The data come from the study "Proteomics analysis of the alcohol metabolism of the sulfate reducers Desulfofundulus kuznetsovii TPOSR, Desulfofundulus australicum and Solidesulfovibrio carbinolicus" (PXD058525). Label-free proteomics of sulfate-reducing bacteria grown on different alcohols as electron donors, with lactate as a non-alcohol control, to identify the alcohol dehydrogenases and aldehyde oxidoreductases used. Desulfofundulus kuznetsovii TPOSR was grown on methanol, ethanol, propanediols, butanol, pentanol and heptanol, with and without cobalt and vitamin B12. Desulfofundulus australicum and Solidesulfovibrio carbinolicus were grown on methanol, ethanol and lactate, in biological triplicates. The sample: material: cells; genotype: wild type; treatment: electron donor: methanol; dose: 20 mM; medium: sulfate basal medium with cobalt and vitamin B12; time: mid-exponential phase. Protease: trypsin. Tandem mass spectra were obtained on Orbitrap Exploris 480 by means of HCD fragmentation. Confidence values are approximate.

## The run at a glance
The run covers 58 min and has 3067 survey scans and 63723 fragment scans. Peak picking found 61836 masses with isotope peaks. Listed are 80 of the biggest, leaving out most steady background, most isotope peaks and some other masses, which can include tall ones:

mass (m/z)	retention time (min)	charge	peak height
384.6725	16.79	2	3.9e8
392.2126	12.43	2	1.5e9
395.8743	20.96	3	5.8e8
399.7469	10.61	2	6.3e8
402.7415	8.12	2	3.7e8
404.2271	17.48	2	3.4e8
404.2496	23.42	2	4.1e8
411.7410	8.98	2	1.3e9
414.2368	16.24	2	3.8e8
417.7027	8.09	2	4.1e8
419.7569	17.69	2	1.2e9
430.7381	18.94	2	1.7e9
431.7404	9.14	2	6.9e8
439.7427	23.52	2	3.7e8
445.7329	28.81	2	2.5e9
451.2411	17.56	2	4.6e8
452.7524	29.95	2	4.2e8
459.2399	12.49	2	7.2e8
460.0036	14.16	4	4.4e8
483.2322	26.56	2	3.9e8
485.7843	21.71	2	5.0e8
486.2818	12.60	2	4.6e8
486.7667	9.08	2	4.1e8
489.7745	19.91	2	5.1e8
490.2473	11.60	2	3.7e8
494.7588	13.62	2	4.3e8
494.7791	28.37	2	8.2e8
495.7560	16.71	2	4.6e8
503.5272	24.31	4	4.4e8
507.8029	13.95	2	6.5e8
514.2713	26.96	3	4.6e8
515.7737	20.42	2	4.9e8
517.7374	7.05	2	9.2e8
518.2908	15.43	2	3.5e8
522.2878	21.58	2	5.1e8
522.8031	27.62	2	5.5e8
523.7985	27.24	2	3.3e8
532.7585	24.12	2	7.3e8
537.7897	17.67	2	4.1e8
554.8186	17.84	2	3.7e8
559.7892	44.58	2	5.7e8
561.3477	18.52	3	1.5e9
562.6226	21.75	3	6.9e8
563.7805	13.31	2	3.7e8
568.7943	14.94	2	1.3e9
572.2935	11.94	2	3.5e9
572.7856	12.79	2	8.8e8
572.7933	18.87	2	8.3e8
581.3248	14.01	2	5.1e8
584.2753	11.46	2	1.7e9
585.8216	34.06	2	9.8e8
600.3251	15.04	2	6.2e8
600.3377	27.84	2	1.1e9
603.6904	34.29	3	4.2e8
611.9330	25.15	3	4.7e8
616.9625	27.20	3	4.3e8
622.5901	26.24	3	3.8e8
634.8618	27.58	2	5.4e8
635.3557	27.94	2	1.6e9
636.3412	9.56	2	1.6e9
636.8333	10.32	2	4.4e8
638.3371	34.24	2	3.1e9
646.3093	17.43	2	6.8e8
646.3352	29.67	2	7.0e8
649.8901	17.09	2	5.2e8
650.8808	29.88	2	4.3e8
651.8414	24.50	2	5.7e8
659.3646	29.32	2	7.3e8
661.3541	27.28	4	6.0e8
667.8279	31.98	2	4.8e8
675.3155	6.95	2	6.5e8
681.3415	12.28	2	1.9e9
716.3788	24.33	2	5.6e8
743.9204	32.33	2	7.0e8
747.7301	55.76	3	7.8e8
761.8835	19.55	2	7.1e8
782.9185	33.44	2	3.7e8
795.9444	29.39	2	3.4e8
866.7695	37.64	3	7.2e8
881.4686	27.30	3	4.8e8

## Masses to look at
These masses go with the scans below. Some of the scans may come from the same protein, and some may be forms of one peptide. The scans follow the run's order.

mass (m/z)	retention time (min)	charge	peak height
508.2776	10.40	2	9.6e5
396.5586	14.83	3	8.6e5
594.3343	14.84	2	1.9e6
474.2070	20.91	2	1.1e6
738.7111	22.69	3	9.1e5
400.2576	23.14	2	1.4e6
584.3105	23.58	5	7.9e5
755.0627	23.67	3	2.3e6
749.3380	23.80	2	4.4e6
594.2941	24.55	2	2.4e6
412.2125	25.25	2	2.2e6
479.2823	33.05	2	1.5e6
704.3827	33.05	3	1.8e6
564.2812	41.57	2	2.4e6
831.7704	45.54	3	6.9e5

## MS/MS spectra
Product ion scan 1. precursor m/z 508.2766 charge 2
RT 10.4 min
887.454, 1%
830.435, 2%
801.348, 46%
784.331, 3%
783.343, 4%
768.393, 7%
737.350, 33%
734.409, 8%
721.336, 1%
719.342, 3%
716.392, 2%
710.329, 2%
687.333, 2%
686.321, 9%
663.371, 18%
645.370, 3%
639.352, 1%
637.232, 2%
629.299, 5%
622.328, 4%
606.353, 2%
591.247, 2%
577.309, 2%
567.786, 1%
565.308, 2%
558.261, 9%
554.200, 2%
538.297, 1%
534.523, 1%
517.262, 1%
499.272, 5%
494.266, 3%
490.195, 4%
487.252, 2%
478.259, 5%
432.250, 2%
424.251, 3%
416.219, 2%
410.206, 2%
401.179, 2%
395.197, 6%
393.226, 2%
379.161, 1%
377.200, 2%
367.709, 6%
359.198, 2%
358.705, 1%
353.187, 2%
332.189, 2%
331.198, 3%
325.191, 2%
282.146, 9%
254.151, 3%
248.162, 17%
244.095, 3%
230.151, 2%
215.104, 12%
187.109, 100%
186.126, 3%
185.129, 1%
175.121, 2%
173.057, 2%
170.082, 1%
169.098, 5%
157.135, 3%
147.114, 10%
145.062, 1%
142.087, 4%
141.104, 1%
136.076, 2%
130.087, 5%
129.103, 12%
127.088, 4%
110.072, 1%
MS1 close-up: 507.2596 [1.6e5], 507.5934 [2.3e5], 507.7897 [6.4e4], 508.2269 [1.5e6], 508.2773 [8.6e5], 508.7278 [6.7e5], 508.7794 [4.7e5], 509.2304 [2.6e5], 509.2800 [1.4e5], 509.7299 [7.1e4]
Interpretation: (pyro)-QGLAGKTETK
Conf.: 99%
Alternatives: none in contention
What each peak is:
m/z 129.103: y1-18
m/z 130.087: y1-17
m/z 147.114: y1
m/z 230.151: y2-18
m/z 248.162: y2
m/z 254.151: a3
m/z 282.146: b3
m/z 325.191: a4
m/z 332.189: y6^2
m/z 353.187: b4
m/z 358.705: y7-18^2
m/z 359.198: y3-18
m/z 367.709: y7^2
m/z 410.206: b5
m/z 416.219: int(GKTE)
m/z 424.251: y8^2
m/z 478.259: y4
m/z 499.272: precursor-18^2
m/z 538.297: b6
m/z 606.353: y5
m/z 622.328: b7-17
m/z 639.352: b7
m/z 663.371: y6
m/z 716.392: y7-18
m/z 734.409: y7
m/z 768.393: b8
Another precursor seems to contribute: DVDGAYM(ox)TK (2+), giving b2 215.104, y3 395.197, y4 558.261, y5 629.299, y6 686.321, y7 801.348

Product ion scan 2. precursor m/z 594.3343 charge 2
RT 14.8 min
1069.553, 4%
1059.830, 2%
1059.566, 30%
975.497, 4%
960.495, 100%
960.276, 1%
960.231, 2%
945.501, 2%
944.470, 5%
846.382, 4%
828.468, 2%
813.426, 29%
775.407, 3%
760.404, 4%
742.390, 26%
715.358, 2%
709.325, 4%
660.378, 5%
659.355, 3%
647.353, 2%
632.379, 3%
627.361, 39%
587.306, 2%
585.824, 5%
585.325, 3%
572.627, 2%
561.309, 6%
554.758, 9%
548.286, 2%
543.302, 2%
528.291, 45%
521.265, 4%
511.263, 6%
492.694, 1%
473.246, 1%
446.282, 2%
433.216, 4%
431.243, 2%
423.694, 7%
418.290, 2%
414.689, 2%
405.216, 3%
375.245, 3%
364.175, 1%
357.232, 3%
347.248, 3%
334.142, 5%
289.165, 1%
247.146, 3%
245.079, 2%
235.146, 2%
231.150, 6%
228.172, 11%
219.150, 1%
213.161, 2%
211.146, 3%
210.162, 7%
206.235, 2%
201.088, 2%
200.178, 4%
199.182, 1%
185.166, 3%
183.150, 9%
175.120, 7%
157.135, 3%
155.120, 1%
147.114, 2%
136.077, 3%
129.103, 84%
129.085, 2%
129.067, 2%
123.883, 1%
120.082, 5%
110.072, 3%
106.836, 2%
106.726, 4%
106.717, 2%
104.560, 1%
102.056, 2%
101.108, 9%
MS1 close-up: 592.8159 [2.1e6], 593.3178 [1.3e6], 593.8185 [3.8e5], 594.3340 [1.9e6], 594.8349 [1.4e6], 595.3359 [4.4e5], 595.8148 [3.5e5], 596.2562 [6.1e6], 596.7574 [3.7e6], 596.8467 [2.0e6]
Interpretation: KVFADVPAGQR
Conf.: 99%
Alternatives: none in contention
What each peak is:
m/z 101.108: a1
m/z 120.082: imm. F
m/z 129.067: int(AG)
m/z 175.120: y1
m/z 200.178: a2
m/z 210.162: b2-18
m/z 211.146: b2-17
m/z 219.150: int(VF-28)
m/z 228.172: b2
m/z 247.146: int(VF)
m/z 334.142: int(FAD)
m/z 347.248: a3
m/z 357.232: b3-18
m/z 375.245: b3
m/z 431.243: y4
m/z 446.282: b4
m/z 511.263: y5-17
m/z 528.291: y5
m/z 543.302: b5-18
m/z 561.309: b5
m/z 585.325: precursor-18^2
m/z 585.824: precursor-17^2
m/z 627.361: y6
m/z 632.379: a6
m/z 660.378: b6
m/z 742.390: y7
m/z 813.426: y8
m/z 828.468: b8
m/z 960.495: y9
m/z 1059.566: y10
Another precursor seems to contribute: VLAEQVSQASR (2+), giving b2 213.161, y5 548.286, y6 647.353, y7 775.407, y9 975.497

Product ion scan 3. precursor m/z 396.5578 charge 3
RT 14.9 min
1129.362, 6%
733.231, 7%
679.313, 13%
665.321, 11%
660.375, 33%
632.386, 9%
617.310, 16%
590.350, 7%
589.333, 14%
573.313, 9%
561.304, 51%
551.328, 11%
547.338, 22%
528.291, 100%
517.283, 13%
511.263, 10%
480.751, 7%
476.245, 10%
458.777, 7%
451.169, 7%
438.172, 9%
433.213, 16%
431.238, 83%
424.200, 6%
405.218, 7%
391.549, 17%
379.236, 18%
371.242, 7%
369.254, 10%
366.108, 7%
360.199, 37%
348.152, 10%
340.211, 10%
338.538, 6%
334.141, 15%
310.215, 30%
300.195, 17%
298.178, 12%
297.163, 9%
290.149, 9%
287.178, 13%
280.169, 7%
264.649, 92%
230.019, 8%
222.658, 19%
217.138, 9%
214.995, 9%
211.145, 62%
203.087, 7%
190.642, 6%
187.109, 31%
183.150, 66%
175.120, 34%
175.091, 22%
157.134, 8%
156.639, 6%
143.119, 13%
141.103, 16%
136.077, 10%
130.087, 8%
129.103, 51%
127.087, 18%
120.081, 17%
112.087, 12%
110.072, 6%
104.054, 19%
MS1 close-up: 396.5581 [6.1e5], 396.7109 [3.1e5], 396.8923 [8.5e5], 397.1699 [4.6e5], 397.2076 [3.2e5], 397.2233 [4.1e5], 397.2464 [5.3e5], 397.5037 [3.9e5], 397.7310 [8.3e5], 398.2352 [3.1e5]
The same neutral mass as scan 2, in a different charge state and at about the same time. Shared peaks include scan 2's b5, b6, y1, y4 and y5.
Interpretation: KVFADVPAGQR
Conf.: 99%
Alternatives: none in contention
What each peak is:
m/z 112.087: imm. R-17
m/z 120.081: imm. F
m/z 175.120: y1
m/z 211.145: b2-17
m/z 264.649: y5^2
m/z 334.141: int(FAD)
m/z 360.199: y3
m/z 431.238: y4
m/z 433.213: int(VFAD)
m/z 480.751: y9^2
m/z 511.263: y5-17
m/z 528.291: y5
m/z 561.304: b5
m/z 660.375: b6

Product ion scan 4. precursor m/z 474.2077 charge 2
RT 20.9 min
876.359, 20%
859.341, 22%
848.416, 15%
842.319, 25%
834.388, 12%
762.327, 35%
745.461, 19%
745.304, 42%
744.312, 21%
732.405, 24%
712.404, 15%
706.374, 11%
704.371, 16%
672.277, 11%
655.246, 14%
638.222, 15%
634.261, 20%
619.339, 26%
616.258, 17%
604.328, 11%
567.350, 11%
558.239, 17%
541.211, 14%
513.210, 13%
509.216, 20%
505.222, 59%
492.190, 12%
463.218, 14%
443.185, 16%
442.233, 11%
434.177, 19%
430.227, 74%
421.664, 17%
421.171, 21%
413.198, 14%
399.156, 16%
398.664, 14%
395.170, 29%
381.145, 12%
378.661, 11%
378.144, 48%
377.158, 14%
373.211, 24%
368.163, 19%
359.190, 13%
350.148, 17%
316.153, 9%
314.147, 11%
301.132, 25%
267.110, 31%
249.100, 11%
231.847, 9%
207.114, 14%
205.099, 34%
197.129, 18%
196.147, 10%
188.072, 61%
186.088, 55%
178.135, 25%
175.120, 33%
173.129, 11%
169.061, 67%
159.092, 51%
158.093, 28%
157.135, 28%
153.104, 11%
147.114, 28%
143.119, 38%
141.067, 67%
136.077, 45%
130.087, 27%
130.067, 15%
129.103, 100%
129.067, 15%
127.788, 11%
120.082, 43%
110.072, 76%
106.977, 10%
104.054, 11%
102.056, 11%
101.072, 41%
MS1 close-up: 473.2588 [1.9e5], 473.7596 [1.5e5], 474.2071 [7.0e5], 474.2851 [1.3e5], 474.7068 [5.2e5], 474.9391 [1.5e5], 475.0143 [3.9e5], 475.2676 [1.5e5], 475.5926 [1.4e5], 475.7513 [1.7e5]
Interpretation: ANQEHYW
Conf.: 99%
Alternatives: none in contention
What each peak is:
m/z 101.072: imm. Q
m/z 102.056: imm. E
m/z 110.072: imm. H
m/z 136.077: imm. Y
m/z 158.093: a2
m/z 159.092: imm. W
m/z 169.061: b2-17
m/z 186.088: b2
m/z 205.099: y1
m/z 314.147: b3
m/z 368.163: y2
m/z 377.158: int(QEH-18)
m/z 395.170: int(QEH)
m/z 443.185: b4
m/z 505.222: y3
m/z 509.216: int(NQEH)
m/z 616.258: y4-18
m/z 634.261: y4
m/z 744.312: y5-18
m/z 745.304: y5-17
m/z 762.327: y5
m/z 859.341: y6-17
m/z 876.359: y6

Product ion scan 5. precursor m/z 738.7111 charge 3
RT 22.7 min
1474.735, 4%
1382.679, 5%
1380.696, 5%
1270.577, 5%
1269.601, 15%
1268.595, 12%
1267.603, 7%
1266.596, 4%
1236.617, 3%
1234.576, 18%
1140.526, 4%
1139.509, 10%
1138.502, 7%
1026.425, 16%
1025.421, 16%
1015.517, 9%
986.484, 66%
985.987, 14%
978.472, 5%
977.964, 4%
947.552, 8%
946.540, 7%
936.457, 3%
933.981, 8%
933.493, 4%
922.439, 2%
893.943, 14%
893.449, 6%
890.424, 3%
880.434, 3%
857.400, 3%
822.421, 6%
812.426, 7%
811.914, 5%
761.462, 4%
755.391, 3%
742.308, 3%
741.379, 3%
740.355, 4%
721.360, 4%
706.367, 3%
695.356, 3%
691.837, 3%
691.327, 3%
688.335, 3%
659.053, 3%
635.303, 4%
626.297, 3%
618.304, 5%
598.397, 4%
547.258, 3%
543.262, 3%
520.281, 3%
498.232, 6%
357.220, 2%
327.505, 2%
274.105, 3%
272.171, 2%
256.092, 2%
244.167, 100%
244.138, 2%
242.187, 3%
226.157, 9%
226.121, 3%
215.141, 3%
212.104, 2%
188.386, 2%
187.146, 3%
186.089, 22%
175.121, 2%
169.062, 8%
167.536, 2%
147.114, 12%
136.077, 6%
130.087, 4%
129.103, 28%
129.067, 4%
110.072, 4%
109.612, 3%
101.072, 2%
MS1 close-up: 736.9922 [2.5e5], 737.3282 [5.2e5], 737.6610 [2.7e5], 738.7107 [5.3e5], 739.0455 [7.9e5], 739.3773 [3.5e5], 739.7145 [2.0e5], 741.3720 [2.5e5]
Interpretation: GQYGSVLKLPADEDERPDPK
Conf.: 90%
Alternatives: none in contention
What each peak is:
m/z 101.072: imm. Q
m/z 129.103: y1-18
m/z 130.087: y1-17
m/z 136.077: imm. Y
m/z 147.114: y1
m/z 169.062: b2-17
m/z 186.089: b2
m/z 226.157: y2-18
m/z 244.167: y2
m/z 498.232: int(DERP)
m/z 688.335: b7-17
m/z 691.327: y12^2
m/z 741.379: y6
m/z 755.391: y13^2
m/z 811.914: y14^2
m/z 933.493: y17^2
m/z 946.540: b9
m/z 985.987: b18^2
m/z 1268.595: y11
m/z 1269.601: y11 isotope

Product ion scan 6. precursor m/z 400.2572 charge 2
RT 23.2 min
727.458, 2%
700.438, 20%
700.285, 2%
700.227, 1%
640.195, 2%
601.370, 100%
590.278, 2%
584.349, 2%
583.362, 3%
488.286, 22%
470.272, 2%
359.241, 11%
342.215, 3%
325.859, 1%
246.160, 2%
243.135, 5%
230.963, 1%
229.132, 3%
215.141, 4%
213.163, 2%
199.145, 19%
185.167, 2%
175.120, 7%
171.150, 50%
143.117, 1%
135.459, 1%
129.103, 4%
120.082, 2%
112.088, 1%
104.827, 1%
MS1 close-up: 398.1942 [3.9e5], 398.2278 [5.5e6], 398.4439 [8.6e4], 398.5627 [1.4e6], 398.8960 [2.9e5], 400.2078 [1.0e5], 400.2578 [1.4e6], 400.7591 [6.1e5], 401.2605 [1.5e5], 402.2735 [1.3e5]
Interpretation: VVLELAR
Conf.: 99%
Alternatives: none in contention
What each peak is:
m/z 112.088: imm. R-17
m/z 171.150: a2
m/z 175.120: y1
m/z 185.167: int(VL-28)
m/z 199.145: b2
m/z 213.163: int(VL)
m/z 215.141: int(LE-28)
m/z 229.132: y2-17
m/z 243.135: int(LE)
m/z 246.160: y2
m/z 342.215: y3-17
m/z 359.241: y3
m/z 470.272: y4-18
m/z 488.286: y4
m/z 583.362: y5-18
m/z 584.349: y5-17
m/z 601.370: y5
m/z 700.438: y6

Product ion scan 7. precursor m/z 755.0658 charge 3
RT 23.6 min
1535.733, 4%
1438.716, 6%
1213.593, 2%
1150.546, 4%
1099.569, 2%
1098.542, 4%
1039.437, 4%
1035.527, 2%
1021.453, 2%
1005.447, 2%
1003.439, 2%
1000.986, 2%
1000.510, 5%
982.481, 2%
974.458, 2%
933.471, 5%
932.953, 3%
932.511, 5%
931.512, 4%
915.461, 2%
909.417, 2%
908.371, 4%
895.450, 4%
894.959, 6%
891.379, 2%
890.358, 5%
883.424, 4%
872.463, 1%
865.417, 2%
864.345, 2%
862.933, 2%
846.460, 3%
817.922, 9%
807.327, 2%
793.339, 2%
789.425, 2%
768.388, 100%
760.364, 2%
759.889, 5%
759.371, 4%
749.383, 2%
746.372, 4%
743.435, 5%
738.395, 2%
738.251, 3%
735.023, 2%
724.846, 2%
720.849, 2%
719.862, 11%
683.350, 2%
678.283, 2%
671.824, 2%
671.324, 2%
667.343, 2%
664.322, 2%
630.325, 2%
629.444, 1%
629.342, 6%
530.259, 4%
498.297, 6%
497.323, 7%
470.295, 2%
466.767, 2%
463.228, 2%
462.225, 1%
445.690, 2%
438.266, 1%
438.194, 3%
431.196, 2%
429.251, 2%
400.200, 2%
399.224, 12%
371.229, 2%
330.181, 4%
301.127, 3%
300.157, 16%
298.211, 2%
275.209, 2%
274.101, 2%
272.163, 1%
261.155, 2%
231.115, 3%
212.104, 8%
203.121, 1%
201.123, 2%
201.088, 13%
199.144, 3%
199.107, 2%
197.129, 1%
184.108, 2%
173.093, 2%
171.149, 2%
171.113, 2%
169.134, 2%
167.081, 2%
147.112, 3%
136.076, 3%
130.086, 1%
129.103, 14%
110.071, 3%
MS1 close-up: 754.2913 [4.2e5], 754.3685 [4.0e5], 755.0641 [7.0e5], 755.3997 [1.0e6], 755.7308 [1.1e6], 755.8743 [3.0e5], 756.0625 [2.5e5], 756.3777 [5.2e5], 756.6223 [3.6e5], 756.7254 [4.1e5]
Interpretation: AEVVVMVPPGADAHTYEPKPR
Conf.: 90%
Alternatives: none in contention
What each peak is:
m/z 110.071: imm. H
m/z 136.076: imm. Y
m/z 169.134: int(VP-28)
m/z 171.149: int(VV-28)
m/z 173.093: a2
m/z 197.129: int(VP)
m/z 199.144: int(VV)
m/z 201.088: b2
m/z 203.121: int(VM-28)
m/z 231.115: int(VM)
m/z 272.163: a3
m/z 300.157: b3
m/z 371.229: a4
m/z 399.224: b4
m/z 497.323: y4
m/z 498.297: b5
m/z 629.342: b6
m/z 671.324: y12^2
m/z 671.824: y12^2 isotope
m/z 719.862: y13^2
m/z 749.383: precursor-17^3
m/z 759.371: y14-18^2
m/z 759.889: y14-17^2
m/z 768.388: y14^2
m/z 789.425: y6
m/z 817.922: y15^2
m/z 872.463: y7-18
m/z 883.424: y16^2
m/z 1213.593: y10
m/z 1438.716: y13
m/z 1535.733: y14

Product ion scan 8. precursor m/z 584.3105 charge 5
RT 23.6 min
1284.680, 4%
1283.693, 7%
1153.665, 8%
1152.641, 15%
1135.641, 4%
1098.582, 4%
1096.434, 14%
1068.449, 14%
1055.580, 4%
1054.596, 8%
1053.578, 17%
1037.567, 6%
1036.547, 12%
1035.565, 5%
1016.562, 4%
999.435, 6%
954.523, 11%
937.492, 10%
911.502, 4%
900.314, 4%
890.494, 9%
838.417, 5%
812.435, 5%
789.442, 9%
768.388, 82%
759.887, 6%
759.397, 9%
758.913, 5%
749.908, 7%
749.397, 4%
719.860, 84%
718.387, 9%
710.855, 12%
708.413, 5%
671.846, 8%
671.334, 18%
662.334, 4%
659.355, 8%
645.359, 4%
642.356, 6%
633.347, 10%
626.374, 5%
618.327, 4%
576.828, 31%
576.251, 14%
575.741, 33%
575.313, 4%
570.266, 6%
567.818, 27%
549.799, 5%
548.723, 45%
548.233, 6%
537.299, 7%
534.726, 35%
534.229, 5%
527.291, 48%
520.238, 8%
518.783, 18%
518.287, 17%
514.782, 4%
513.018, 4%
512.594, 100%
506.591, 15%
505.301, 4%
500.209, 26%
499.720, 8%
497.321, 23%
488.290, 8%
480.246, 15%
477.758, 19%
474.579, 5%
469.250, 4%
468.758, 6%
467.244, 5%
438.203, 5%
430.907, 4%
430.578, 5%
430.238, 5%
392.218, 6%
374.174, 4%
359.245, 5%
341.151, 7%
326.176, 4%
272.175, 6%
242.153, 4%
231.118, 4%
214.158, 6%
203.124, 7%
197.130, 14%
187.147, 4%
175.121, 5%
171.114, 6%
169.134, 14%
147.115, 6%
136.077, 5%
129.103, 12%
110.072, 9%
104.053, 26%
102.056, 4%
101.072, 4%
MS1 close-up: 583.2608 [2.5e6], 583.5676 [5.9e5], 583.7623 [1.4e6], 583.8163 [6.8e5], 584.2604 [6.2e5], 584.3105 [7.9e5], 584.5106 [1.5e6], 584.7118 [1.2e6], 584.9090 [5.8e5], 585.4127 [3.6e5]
Against scan 7, the neutral mass is about 654.34 Da heavier. The peaks in common include that scan's y4, y6, y12^2, y13^2 and y14^2. Shifted by that mass: scan 7's b4 to 1053.578 (b10 here), b5 to 1152.641 (b11 here), b6 to 1283.693 (b12 here).
Interpretation: QIAGERAEVVVMVPPGADAHTYEPKPR
Conf.: 99%
Alternatives: none in contention
What each peak is:
m/z 101.072: a1
m/z 102.056: imm. E
m/z 104.053: imm. M
m/z 110.072: imm. H
m/z 136.077: imm. Y
m/z 169.134: int(VP-28)
m/z 175.121: y1
m/z 197.130: int(VP)
m/z 203.124: int(VM-28)
m/z 214.158: a2
m/z 231.118: int(VM)
m/z 242.153: b2
m/z 272.175: y2
m/z 341.151: int(PGAD)
m/z 438.203: int(PPGAD)
m/z 468.758: b9-18^2
m/z 469.250: b9-17^2
m/z 477.758: b9^2
m/z 480.246: y13^3
m/z 497.321: y4
m/z 512.594: y14^3
m/z 518.287: b10-18^2
m/z 518.783: b10-17^2
m/z 527.291: b10^2
m/z 549.799: y9^2
m/z 567.818: b11-18^2
m/z 576.828: b11^2
m/z 626.374: y5
m/z 633.347: b12-18^2
m/z 642.356: b12^2
m/z 662.334: y12-18^2
m/z 671.334: y12^2
m/z 710.855: y13-18^2
m/z 719.860: y13^2
m/z 759.397: y14-18^2
m/z 759.887: y14-17^2
m/z 768.388: y14^2
m/z 789.442: y6
m/z 838.417: b8-17
m/z 890.494: y7
m/z 937.492: b9-17
m/z 954.523: b9
m/z 1035.565: b10-18
m/z 1036.547: b10-17
m/z 1053.578: b10
m/z 1098.582: y9
m/z 1135.641: b11-17
m/z 1152.641: b11
m/z 1283.693: b12

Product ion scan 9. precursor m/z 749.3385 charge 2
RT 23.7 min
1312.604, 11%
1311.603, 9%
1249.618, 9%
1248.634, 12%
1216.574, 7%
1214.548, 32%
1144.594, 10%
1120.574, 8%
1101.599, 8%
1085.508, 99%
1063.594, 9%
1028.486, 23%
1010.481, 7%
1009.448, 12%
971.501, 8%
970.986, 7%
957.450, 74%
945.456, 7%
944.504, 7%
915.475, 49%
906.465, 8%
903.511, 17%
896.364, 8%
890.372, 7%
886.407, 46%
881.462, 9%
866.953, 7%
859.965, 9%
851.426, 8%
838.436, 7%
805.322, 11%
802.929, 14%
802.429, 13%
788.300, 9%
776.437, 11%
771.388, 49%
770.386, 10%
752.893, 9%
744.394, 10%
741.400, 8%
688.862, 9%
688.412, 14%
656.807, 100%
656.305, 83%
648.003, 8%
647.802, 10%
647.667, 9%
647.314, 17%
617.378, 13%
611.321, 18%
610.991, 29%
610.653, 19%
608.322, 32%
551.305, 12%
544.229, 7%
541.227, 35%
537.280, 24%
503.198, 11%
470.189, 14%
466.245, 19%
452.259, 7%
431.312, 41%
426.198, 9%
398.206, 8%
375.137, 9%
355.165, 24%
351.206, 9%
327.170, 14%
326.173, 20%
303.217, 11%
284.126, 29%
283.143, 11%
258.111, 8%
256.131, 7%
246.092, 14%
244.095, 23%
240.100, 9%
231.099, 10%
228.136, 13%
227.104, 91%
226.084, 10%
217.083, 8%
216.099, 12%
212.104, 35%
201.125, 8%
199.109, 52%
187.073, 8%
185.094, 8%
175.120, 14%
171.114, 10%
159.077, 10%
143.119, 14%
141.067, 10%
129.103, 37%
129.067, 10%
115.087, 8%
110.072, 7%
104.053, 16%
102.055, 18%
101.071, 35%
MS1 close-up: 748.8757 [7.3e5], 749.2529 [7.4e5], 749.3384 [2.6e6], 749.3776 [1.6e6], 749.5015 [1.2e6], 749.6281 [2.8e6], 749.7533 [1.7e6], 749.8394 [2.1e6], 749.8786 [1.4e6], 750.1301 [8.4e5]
Interpretation: ADPEGAADYAAGYAR
Conf.: 99%
Alternatives: none in contention
What each peak is:
m/z 102.055: imm. E
m/z 159.077: a2
m/z 175.120: y1
m/z 187.073: b2
m/z 240.100: int(EGA-18)
m/z 256.131: a3
m/z 258.111: int(EGA)
m/z 284.126: b3
m/z 355.165: int(PEGA)
m/z 426.198: int(PEGAA)
m/z 466.245: y4
m/z 470.189: b5
m/z 537.280: y5
m/z 541.227: b6
m/z 608.322: y6
m/z 656.305: y13^2
m/z 656.807: y13^2 isotope
m/z 771.388: y7
m/z 886.407: y8
m/z 957.450: y9
m/z 1010.481: y10-18
m/z 1028.486: y10
m/z 1085.508: y11
m/z 1214.548: y12
m/z 1311.603: y13
m/z 1312.604: y13 isotope

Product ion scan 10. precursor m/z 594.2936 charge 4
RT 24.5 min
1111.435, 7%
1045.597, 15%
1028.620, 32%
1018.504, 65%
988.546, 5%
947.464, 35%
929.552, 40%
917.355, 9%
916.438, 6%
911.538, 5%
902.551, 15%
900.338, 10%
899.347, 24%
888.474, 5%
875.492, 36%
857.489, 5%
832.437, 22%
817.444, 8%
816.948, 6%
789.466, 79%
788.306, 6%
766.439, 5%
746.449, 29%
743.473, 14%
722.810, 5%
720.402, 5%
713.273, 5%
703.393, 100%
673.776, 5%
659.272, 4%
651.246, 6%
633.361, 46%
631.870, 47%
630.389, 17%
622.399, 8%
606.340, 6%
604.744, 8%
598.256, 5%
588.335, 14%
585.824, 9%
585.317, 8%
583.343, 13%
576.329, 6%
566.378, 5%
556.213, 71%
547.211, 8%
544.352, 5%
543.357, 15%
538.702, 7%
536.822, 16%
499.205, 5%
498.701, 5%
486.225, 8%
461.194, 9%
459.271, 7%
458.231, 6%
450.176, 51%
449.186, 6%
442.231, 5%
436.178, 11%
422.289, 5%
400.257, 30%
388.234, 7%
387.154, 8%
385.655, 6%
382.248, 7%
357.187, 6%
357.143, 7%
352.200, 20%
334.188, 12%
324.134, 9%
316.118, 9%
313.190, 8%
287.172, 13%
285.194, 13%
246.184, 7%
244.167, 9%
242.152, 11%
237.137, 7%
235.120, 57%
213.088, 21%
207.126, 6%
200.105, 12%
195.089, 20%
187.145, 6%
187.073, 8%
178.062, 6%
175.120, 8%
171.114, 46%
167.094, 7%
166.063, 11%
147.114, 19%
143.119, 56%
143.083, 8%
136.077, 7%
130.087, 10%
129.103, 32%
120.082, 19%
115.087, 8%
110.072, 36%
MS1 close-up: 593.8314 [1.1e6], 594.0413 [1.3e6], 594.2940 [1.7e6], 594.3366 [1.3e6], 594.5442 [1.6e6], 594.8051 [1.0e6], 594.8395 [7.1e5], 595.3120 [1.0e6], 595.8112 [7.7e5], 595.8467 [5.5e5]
Interpretation: GHEHHDGEPDPHVWLSPSLVK via the M+1 peak
Conf.: 99%
Alternatives: none in contention
What each peak is:
m/z 110.072: imm. H
m/z 129.103: y1-18
m/z 130.087: y1-17
m/z 147.114: y1
m/z 167.094: a2
m/z 195.089: b2
m/z 246.184: y2
m/z 324.134: b3
m/z 334.188: int(PHV)
m/z 357.143: b6^2
m/z 385.655: b7^2
m/z 449.186: b12^3
m/z 450.176: b8^2
m/z 461.194: b4
m/z 498.701: b9^2
m/z 499.205: b9^2 isotope
m/z 543.357: y5
m/z 547.211: b10-18^2
m/z 556.213: b10^2
m/z 583.343: y10^2
m/z 598.256: b5
m/z 604.744: b11^2
m/z 630.389: y6
m/z 631.870: y11^2
m/z 713.273: b6
m/z 722.810: b13^2
m/z 743.473: y7
m/z 888.474: y16^2
m/z 899.347: b8
m/z 911.538: y8-18
m/z 929.552: y8
m/z 1028.620: y9
m/z 1111.435: b10

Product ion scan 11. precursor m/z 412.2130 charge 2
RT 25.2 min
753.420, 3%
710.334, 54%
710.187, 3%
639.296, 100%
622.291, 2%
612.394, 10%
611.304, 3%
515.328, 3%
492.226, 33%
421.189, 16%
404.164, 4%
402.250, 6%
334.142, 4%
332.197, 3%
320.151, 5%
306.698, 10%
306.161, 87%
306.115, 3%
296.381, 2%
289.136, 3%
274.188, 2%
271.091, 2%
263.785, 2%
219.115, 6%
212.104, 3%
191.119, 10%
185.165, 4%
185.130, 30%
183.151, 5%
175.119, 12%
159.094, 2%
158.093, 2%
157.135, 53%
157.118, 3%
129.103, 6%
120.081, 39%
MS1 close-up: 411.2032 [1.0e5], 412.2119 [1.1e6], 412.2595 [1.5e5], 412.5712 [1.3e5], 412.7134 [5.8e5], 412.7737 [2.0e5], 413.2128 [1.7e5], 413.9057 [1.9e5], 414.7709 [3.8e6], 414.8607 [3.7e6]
Interpretation: LAFADMR
Conf.: 99%
Alternatives: none in contention
What each peak is:
m/z 120.081: imm. F
m/z 157.135: a2
m/z 158.093: y1-17
m/z 175.119: y1
m/z 185.130: b2
m/z 191.119: int(AF-28)
m/z 219.115: int(AF)
m/z 289.136: y2-17
m/z 306.161: y2
m/z 320.151: y5^2
m/z 332.197: b3
m/z 334.142: int(FAD)
m/z 404.164: y3-17
m/z 421.189: y3
m/z 492.226: y4
m/z 639.296: y5
m/z 710.334: y6

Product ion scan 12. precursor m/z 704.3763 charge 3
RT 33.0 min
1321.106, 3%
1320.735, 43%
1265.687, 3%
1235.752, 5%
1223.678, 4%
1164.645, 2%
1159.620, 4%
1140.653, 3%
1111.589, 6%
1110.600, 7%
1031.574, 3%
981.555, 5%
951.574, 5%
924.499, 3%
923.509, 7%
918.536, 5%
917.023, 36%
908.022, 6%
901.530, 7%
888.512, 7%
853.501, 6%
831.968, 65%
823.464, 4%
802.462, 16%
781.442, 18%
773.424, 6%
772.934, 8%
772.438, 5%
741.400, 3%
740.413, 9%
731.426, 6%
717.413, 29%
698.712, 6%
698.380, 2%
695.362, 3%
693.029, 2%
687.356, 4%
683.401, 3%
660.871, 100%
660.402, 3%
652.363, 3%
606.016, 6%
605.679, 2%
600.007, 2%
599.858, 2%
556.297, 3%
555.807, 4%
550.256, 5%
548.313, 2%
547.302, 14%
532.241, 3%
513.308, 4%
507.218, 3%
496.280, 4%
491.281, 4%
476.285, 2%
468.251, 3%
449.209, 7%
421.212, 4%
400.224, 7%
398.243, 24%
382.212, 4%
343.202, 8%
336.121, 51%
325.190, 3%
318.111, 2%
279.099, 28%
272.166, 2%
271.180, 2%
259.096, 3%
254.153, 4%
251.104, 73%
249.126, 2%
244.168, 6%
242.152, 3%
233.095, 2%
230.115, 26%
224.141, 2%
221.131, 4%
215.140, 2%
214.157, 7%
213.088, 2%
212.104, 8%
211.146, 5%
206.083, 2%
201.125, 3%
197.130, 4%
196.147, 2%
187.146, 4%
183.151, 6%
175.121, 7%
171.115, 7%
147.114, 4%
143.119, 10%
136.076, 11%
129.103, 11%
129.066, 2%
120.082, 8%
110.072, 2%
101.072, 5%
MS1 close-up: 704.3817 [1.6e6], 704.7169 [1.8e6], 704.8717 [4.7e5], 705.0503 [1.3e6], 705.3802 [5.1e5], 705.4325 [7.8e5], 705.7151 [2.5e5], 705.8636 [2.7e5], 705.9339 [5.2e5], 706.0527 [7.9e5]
Interpretation: DYGLTQIPIEQLGREPGPK
Conf.: 99%
Alternatives: none in contention
What each peak is:
m/z 101.072: imm. Q
m/z 129.103: y1-18
m/z 136.076: imm. Y
m/z 143.119: int(GL-28)
m/z 147.114: y1
m/z 171.115: int(GL)
m/z 183.151: int(IP-28)
m/z 187.146: int(LT-28)
m/z 197.130: int(LT-18)
m/z 211.146: int(IP)
m/z 212.104: int(TQ-18)
m/z 214.157: int(QI-28)
m/z 215.140: int(LT)
m/z 230.115: int(TQ)
m/z 242.152: int(QI)
m/z 244.168: y2
m/z 251.104: a2
m/z 279.099: b2
m/z 318.111: b3-18
m/z 325.190: int(LTQ-18)
m/z 336.121: b3
m/z 343.202: int(LTQ)
m/z 398.243: y4
m/z 400.224: int(GLTQ)
m/z 421.212: a4
m/z 449.209: b4
m/z 468.251: int(PIEQ)
m/z 491.281: y9^2
m/z 532.241: b5-18
m/z 550.256: b5
m/z 555.807: y10^2
m/z 652.363: y12-17^2
m/z 660.871: y12^2
m/z 698.380: precursor-18^3
m/z 698.712: precursor-17^3
m/z 717.413: y13^2
m/z 740.413: y7
m/z 772.438: y14-18^2
m/z 772.934: y14-17^2
m/z 781.442: y14^2
m/z 823.464: y15-17^2
m/z 831.968: y15^2
m/z 853.501: y8
m/z 888.512: y16^2
m/z 908.022: y17-18^2
m/z 917.023: y17^2
m/z 981.555: y9
m/z 1110.600: y10
m/z 1223.678: y11
m/z 1320.735: y12
Another precursor seems to contribute: FTEEVAALPGFAR (2+), giving y1 175.121, b2 249.126, y5 547.302, y7 731.426, y8 802.462, y9 901.530, y11 1159.620

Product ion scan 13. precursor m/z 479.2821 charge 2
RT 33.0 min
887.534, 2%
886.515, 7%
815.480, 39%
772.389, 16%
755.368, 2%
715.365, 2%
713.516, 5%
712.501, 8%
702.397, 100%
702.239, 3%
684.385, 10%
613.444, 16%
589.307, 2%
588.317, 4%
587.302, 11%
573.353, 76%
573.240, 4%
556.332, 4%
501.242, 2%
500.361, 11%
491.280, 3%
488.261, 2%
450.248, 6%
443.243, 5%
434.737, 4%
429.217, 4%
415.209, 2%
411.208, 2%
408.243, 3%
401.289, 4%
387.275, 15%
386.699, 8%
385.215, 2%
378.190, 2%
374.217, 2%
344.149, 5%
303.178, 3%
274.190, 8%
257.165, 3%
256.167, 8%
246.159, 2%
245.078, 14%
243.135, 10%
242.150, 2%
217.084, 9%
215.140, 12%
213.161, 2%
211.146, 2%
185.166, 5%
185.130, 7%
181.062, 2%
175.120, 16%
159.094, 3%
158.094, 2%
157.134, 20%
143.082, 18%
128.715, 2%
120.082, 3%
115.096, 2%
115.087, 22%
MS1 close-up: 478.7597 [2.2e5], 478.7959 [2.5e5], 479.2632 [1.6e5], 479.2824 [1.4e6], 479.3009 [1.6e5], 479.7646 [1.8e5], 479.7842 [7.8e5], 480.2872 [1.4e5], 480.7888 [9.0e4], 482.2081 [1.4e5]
Interpretation: AAIEWLVR
Conf.: 99%
Alternatives: none in contention
What each peak is:
m/z 115.087: a2
m/z 143.082: b2
m/z 157.134: int(AI-28)
m/z 158.094: y1-17
m/z 159.094: imm. W
m/z 175.120: y1
m/z 185.130: int(AI)
m/z 185.166: int(LV-28)
m/z 213.161: int(LV)
m/z 215.140: int(IE-28)
m/z 243.135: int(IE)
m/z 256.167: b3
m/z 257.165: y2-17
m/z 274.190: y2
m/z 385.215: b4
m/z 387.275: y3
m/z 408.243: y6^2
m/z 411.208: int(IEW-18)
m/z 429.217: int(IEW)
m/z 556.332: y4-17
m/z 573.353: y4
m/z 684.385: b6
m/z 702.397: y5
m/z 815.480: y6
m/z 886.515: y7
Another precursor seems to contribute: DEVLVILR (2+), giving b2 245.078, b3 344.149, y3 401.289, y4 500.361, y5 613.444

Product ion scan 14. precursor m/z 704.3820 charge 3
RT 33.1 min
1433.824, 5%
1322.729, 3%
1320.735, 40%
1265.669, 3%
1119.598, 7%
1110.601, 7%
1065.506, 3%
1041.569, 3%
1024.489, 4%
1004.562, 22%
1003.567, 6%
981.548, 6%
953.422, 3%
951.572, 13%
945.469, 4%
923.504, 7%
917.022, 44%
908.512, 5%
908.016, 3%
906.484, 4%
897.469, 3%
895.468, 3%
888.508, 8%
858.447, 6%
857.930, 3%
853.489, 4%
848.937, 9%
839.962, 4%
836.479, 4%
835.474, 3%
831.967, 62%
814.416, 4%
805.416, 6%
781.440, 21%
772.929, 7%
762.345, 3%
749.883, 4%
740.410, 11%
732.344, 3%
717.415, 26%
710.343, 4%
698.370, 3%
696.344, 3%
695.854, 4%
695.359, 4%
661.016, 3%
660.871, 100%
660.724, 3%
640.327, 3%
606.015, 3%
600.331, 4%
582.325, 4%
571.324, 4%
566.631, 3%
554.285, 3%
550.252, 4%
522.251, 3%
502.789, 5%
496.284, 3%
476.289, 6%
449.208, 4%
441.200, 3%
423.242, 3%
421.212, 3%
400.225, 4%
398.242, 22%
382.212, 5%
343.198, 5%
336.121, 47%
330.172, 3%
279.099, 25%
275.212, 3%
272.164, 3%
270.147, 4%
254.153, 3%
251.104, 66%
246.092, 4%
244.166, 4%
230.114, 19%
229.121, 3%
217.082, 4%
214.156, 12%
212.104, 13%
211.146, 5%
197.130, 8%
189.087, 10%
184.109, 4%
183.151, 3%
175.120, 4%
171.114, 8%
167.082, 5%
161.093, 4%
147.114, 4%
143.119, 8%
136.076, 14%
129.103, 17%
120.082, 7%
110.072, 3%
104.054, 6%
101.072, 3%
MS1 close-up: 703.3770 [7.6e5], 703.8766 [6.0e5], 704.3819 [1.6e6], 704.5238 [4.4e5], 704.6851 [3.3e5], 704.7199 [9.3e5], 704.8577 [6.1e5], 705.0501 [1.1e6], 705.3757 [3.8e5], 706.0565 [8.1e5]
Same precursor as scan 12 and at about the same time. The peaks in common include that scan's y10, y12, y12^2, y13^2, y14^2, y15^2, y16^2 and y17^2.
Interpretation: DYGLTQIPIEQLGREPGPK
Conf.: 99%
Alternatives: none in contention
What each peak is:
m/z 101.072: imm. Q
m/z 129.103: y1-18
m/z 136.076: imm. Y
m/z 143.119: int(GL-28)
m/z 147.114: y1
m/z 171.114: int(GL)
m/z 183.151: int(IP-28)
m/z 211.146: int(IP)
m/z 212.104: int(TQ-18)
m/z 230.114: int(TQ)
m/z 244.166: y2
m/z 251.104: a2
m/z 254.153: int(GLT-18)
m/z 272.164: int(GLT)
m/z 279.099: b2
m/z 336.121: b3
m/z 343.198: int(LTQ)
m/z 398.242: y4
m/z 421.212: a4
m/z 449.208: b4
m/z 550.252: b5
m/z 660.871: y12^2
m/z 698.370: precursor-18^3
m/z 717.415: y13^2
m/z 740.410: y7
m/z 772.929: y14-17^2
m/z 781.440: y14^2
m/z 831.967: y15^2
m/z 835.474: y8-18
m/z 836.479: y8-17
m/z 848.937: b15-17^2
m/z 853.489: y8
m/z 888.508: y16^2
m/z 897.469: b16-17^2
m/z 908.016: y17-18^2
m/z 908.512: y17-17^2
m/z 917.022: y17^2
m/z 981.548: y9
m/z 1110.601: y10
m/z 1320.735: y12
m/z 1433.824: y13

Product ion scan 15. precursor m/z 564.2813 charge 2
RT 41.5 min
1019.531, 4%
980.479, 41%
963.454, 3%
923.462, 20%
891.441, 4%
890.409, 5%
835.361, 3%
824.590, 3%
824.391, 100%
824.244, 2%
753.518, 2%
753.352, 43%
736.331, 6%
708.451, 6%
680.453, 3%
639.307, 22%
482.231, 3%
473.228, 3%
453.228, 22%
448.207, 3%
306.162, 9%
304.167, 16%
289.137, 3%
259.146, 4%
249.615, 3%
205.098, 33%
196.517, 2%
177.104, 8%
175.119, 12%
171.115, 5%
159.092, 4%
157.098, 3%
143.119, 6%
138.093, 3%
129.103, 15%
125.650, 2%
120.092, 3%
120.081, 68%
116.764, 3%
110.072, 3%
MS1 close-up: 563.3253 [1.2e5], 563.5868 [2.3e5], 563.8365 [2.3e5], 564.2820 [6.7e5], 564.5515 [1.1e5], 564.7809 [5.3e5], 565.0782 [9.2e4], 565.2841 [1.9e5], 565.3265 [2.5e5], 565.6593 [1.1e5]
Interpretation: FGVANWFMR
Conf.: 99%
Alternatives: none in contention
What each peak is:
m/z 120.081: imm. F
m/z 129.103: int(GV-28)
m/z 143.119: int(VA-28)
m/z 157.098: int(GV)
m/z 159.092: imm. W
m/z 171.115: int(VA)
m/z 175.119: y1
m/z 177.104: a2
m/z 205.098: b2
m/z 289.137: y2-17
m/z 304.167: b3
m/z 306.162: y2
m/z 453.228: y3
m/z 482.231: y8-17^2
m/z 639.307: y4
m/z 736.331: y5-17
m/z 753.352: y5
m/z 824.391: y6
m/z 923.462: y7
m/z 963.454: y8-17
m/z 980.479: y8

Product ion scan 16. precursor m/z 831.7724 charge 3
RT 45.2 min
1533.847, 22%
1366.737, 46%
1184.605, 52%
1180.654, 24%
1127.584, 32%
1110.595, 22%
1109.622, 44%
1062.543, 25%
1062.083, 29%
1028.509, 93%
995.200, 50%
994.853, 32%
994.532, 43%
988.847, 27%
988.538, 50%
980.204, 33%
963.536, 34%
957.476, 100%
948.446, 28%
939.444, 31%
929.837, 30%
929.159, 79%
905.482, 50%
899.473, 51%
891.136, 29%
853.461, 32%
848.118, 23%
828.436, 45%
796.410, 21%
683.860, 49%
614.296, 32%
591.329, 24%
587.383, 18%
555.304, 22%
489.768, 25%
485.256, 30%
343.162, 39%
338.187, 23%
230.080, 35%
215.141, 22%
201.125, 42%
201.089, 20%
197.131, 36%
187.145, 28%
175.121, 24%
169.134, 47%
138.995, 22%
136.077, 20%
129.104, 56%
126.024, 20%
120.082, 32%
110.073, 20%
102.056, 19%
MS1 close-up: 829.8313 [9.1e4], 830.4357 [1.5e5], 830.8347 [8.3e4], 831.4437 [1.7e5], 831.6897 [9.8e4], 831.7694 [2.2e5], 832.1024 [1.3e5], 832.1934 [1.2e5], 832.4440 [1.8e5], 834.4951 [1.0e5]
Interpretation: VTGWRPTTPLAEGVAETLEFYR
Conf.: 99%
Alternatives: none in contention
What each peak is:
m/z 102.056: imm. E
m/z 120.082: imm. F
m/z 136.077: imm. Y
m/z 175.121: y1
m/z 187.145: int(TL-28)
m/z 197.131: int(TL-18)
m/z 201.089: int(AE)
m/z 201.125: b2
m/z 215.141: int(TL)
m/z 338.187: y2
m/z 485.256: y3
m/z 489.768: b9-18^2
m/z 555.304: b10^2
m/z 614.296: y4
m/z 683.860: b13^2
m/z 828.436: y6
m/z 899.473: b8
m/z 939.444: y7-18
m/z 957.476: y7
m/z 1028.509: y8
m/z 1109.622: b10
m/z 1127.584: y9
m/z 1180.654: b11
m/z 1184.605: y10
m/z 1366.737: b13

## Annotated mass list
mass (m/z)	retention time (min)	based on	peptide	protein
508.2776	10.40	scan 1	(pyro)-QGLAGKTETK	ABC transporter substrate-binding protein (A0A4P6HMP0)
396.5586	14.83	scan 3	KVFADVPAGQR	ABC transporter substrate-binding protein (A0A4P6HMP0)
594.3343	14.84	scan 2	KVFADVPAGQR	ABC transporter substrate-binding protein (A0A4P6HMP0)
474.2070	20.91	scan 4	ANQEHYW	NAD-dependent dehydratase (A0A4P6HVQ3)
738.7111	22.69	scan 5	GQYGSVLKLPADEDERPDPK	NAD-dependent dehydratase (A0A4P6HVQ3)
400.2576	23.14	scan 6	VVLELAR	Terminase small subunit (A0A4P6HQF2)
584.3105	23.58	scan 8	QIAGERAEVVVMVPPGADAHTYEPKPR	ABC transporter substrate-binding protein (A0A4P6HMP0)
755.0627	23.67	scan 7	AEVVVMVPPGADAHTYEPKPR	ABC transporter substrate-binding protein (A0A4P6HMP0)
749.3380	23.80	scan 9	ADPEGAADYAAGYAR	ABC transporter substrate-binding protein (A0A4P6HMP0)
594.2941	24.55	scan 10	GHEHHDGEPDPHVWLSPSLVK via the M+1 peak	ABC transporter substrate-binding protein (A0A4P6HMP0)
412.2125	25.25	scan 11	LAFADMR	Terminase small subunit (A0A4P6HQF2)
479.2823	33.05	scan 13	AAIEWLVR	NAD-dependent dehydratase (A0A4P6HVQ3)
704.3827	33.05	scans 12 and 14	DYGLTQIPIEQLGREPGPK	ABC transporter substrate-binding protein (A0A4P6HMP0)
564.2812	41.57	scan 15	FGVANWFMR	NAD-dependent dehydratase (A0A4P6HVQ3)
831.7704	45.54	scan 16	VTGWRPTTPLAEGVAETLEFYR	NAD-dependent dehydratase (A0A4P6HVQ3)

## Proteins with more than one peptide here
- Scans 1, 2, 3, 7, 8, 9, 10, 12 and 14: 7 peptides of ABC transporter substrate-binding protein (C3Y92_12430, A0A4P6HMP0, Solidesulfovibrio carbinolicus). These scans cover residues 39-65, 138-158, 171-185, 199-209, 224-242 and 304-313 of its 313 residues.
- Scans 4, 5, 13, 15 and 16: 5 peptides of NAD-dependent dehydratase (C3Y92_20260, A0A4P6HVQ3, Solidesulfovibrio carbinolicus). These scans cover residues 78-85, 140-159, 204-212 and 309-337 of its 337 residues.
- Scans 6 and 11: 2 peptides of Terminase small subunit (C3Y92_19425, A0A4P6HQF2, Solidesulfovibrio carbinolicus). These scans cover residues 67-80 of its 186 residues.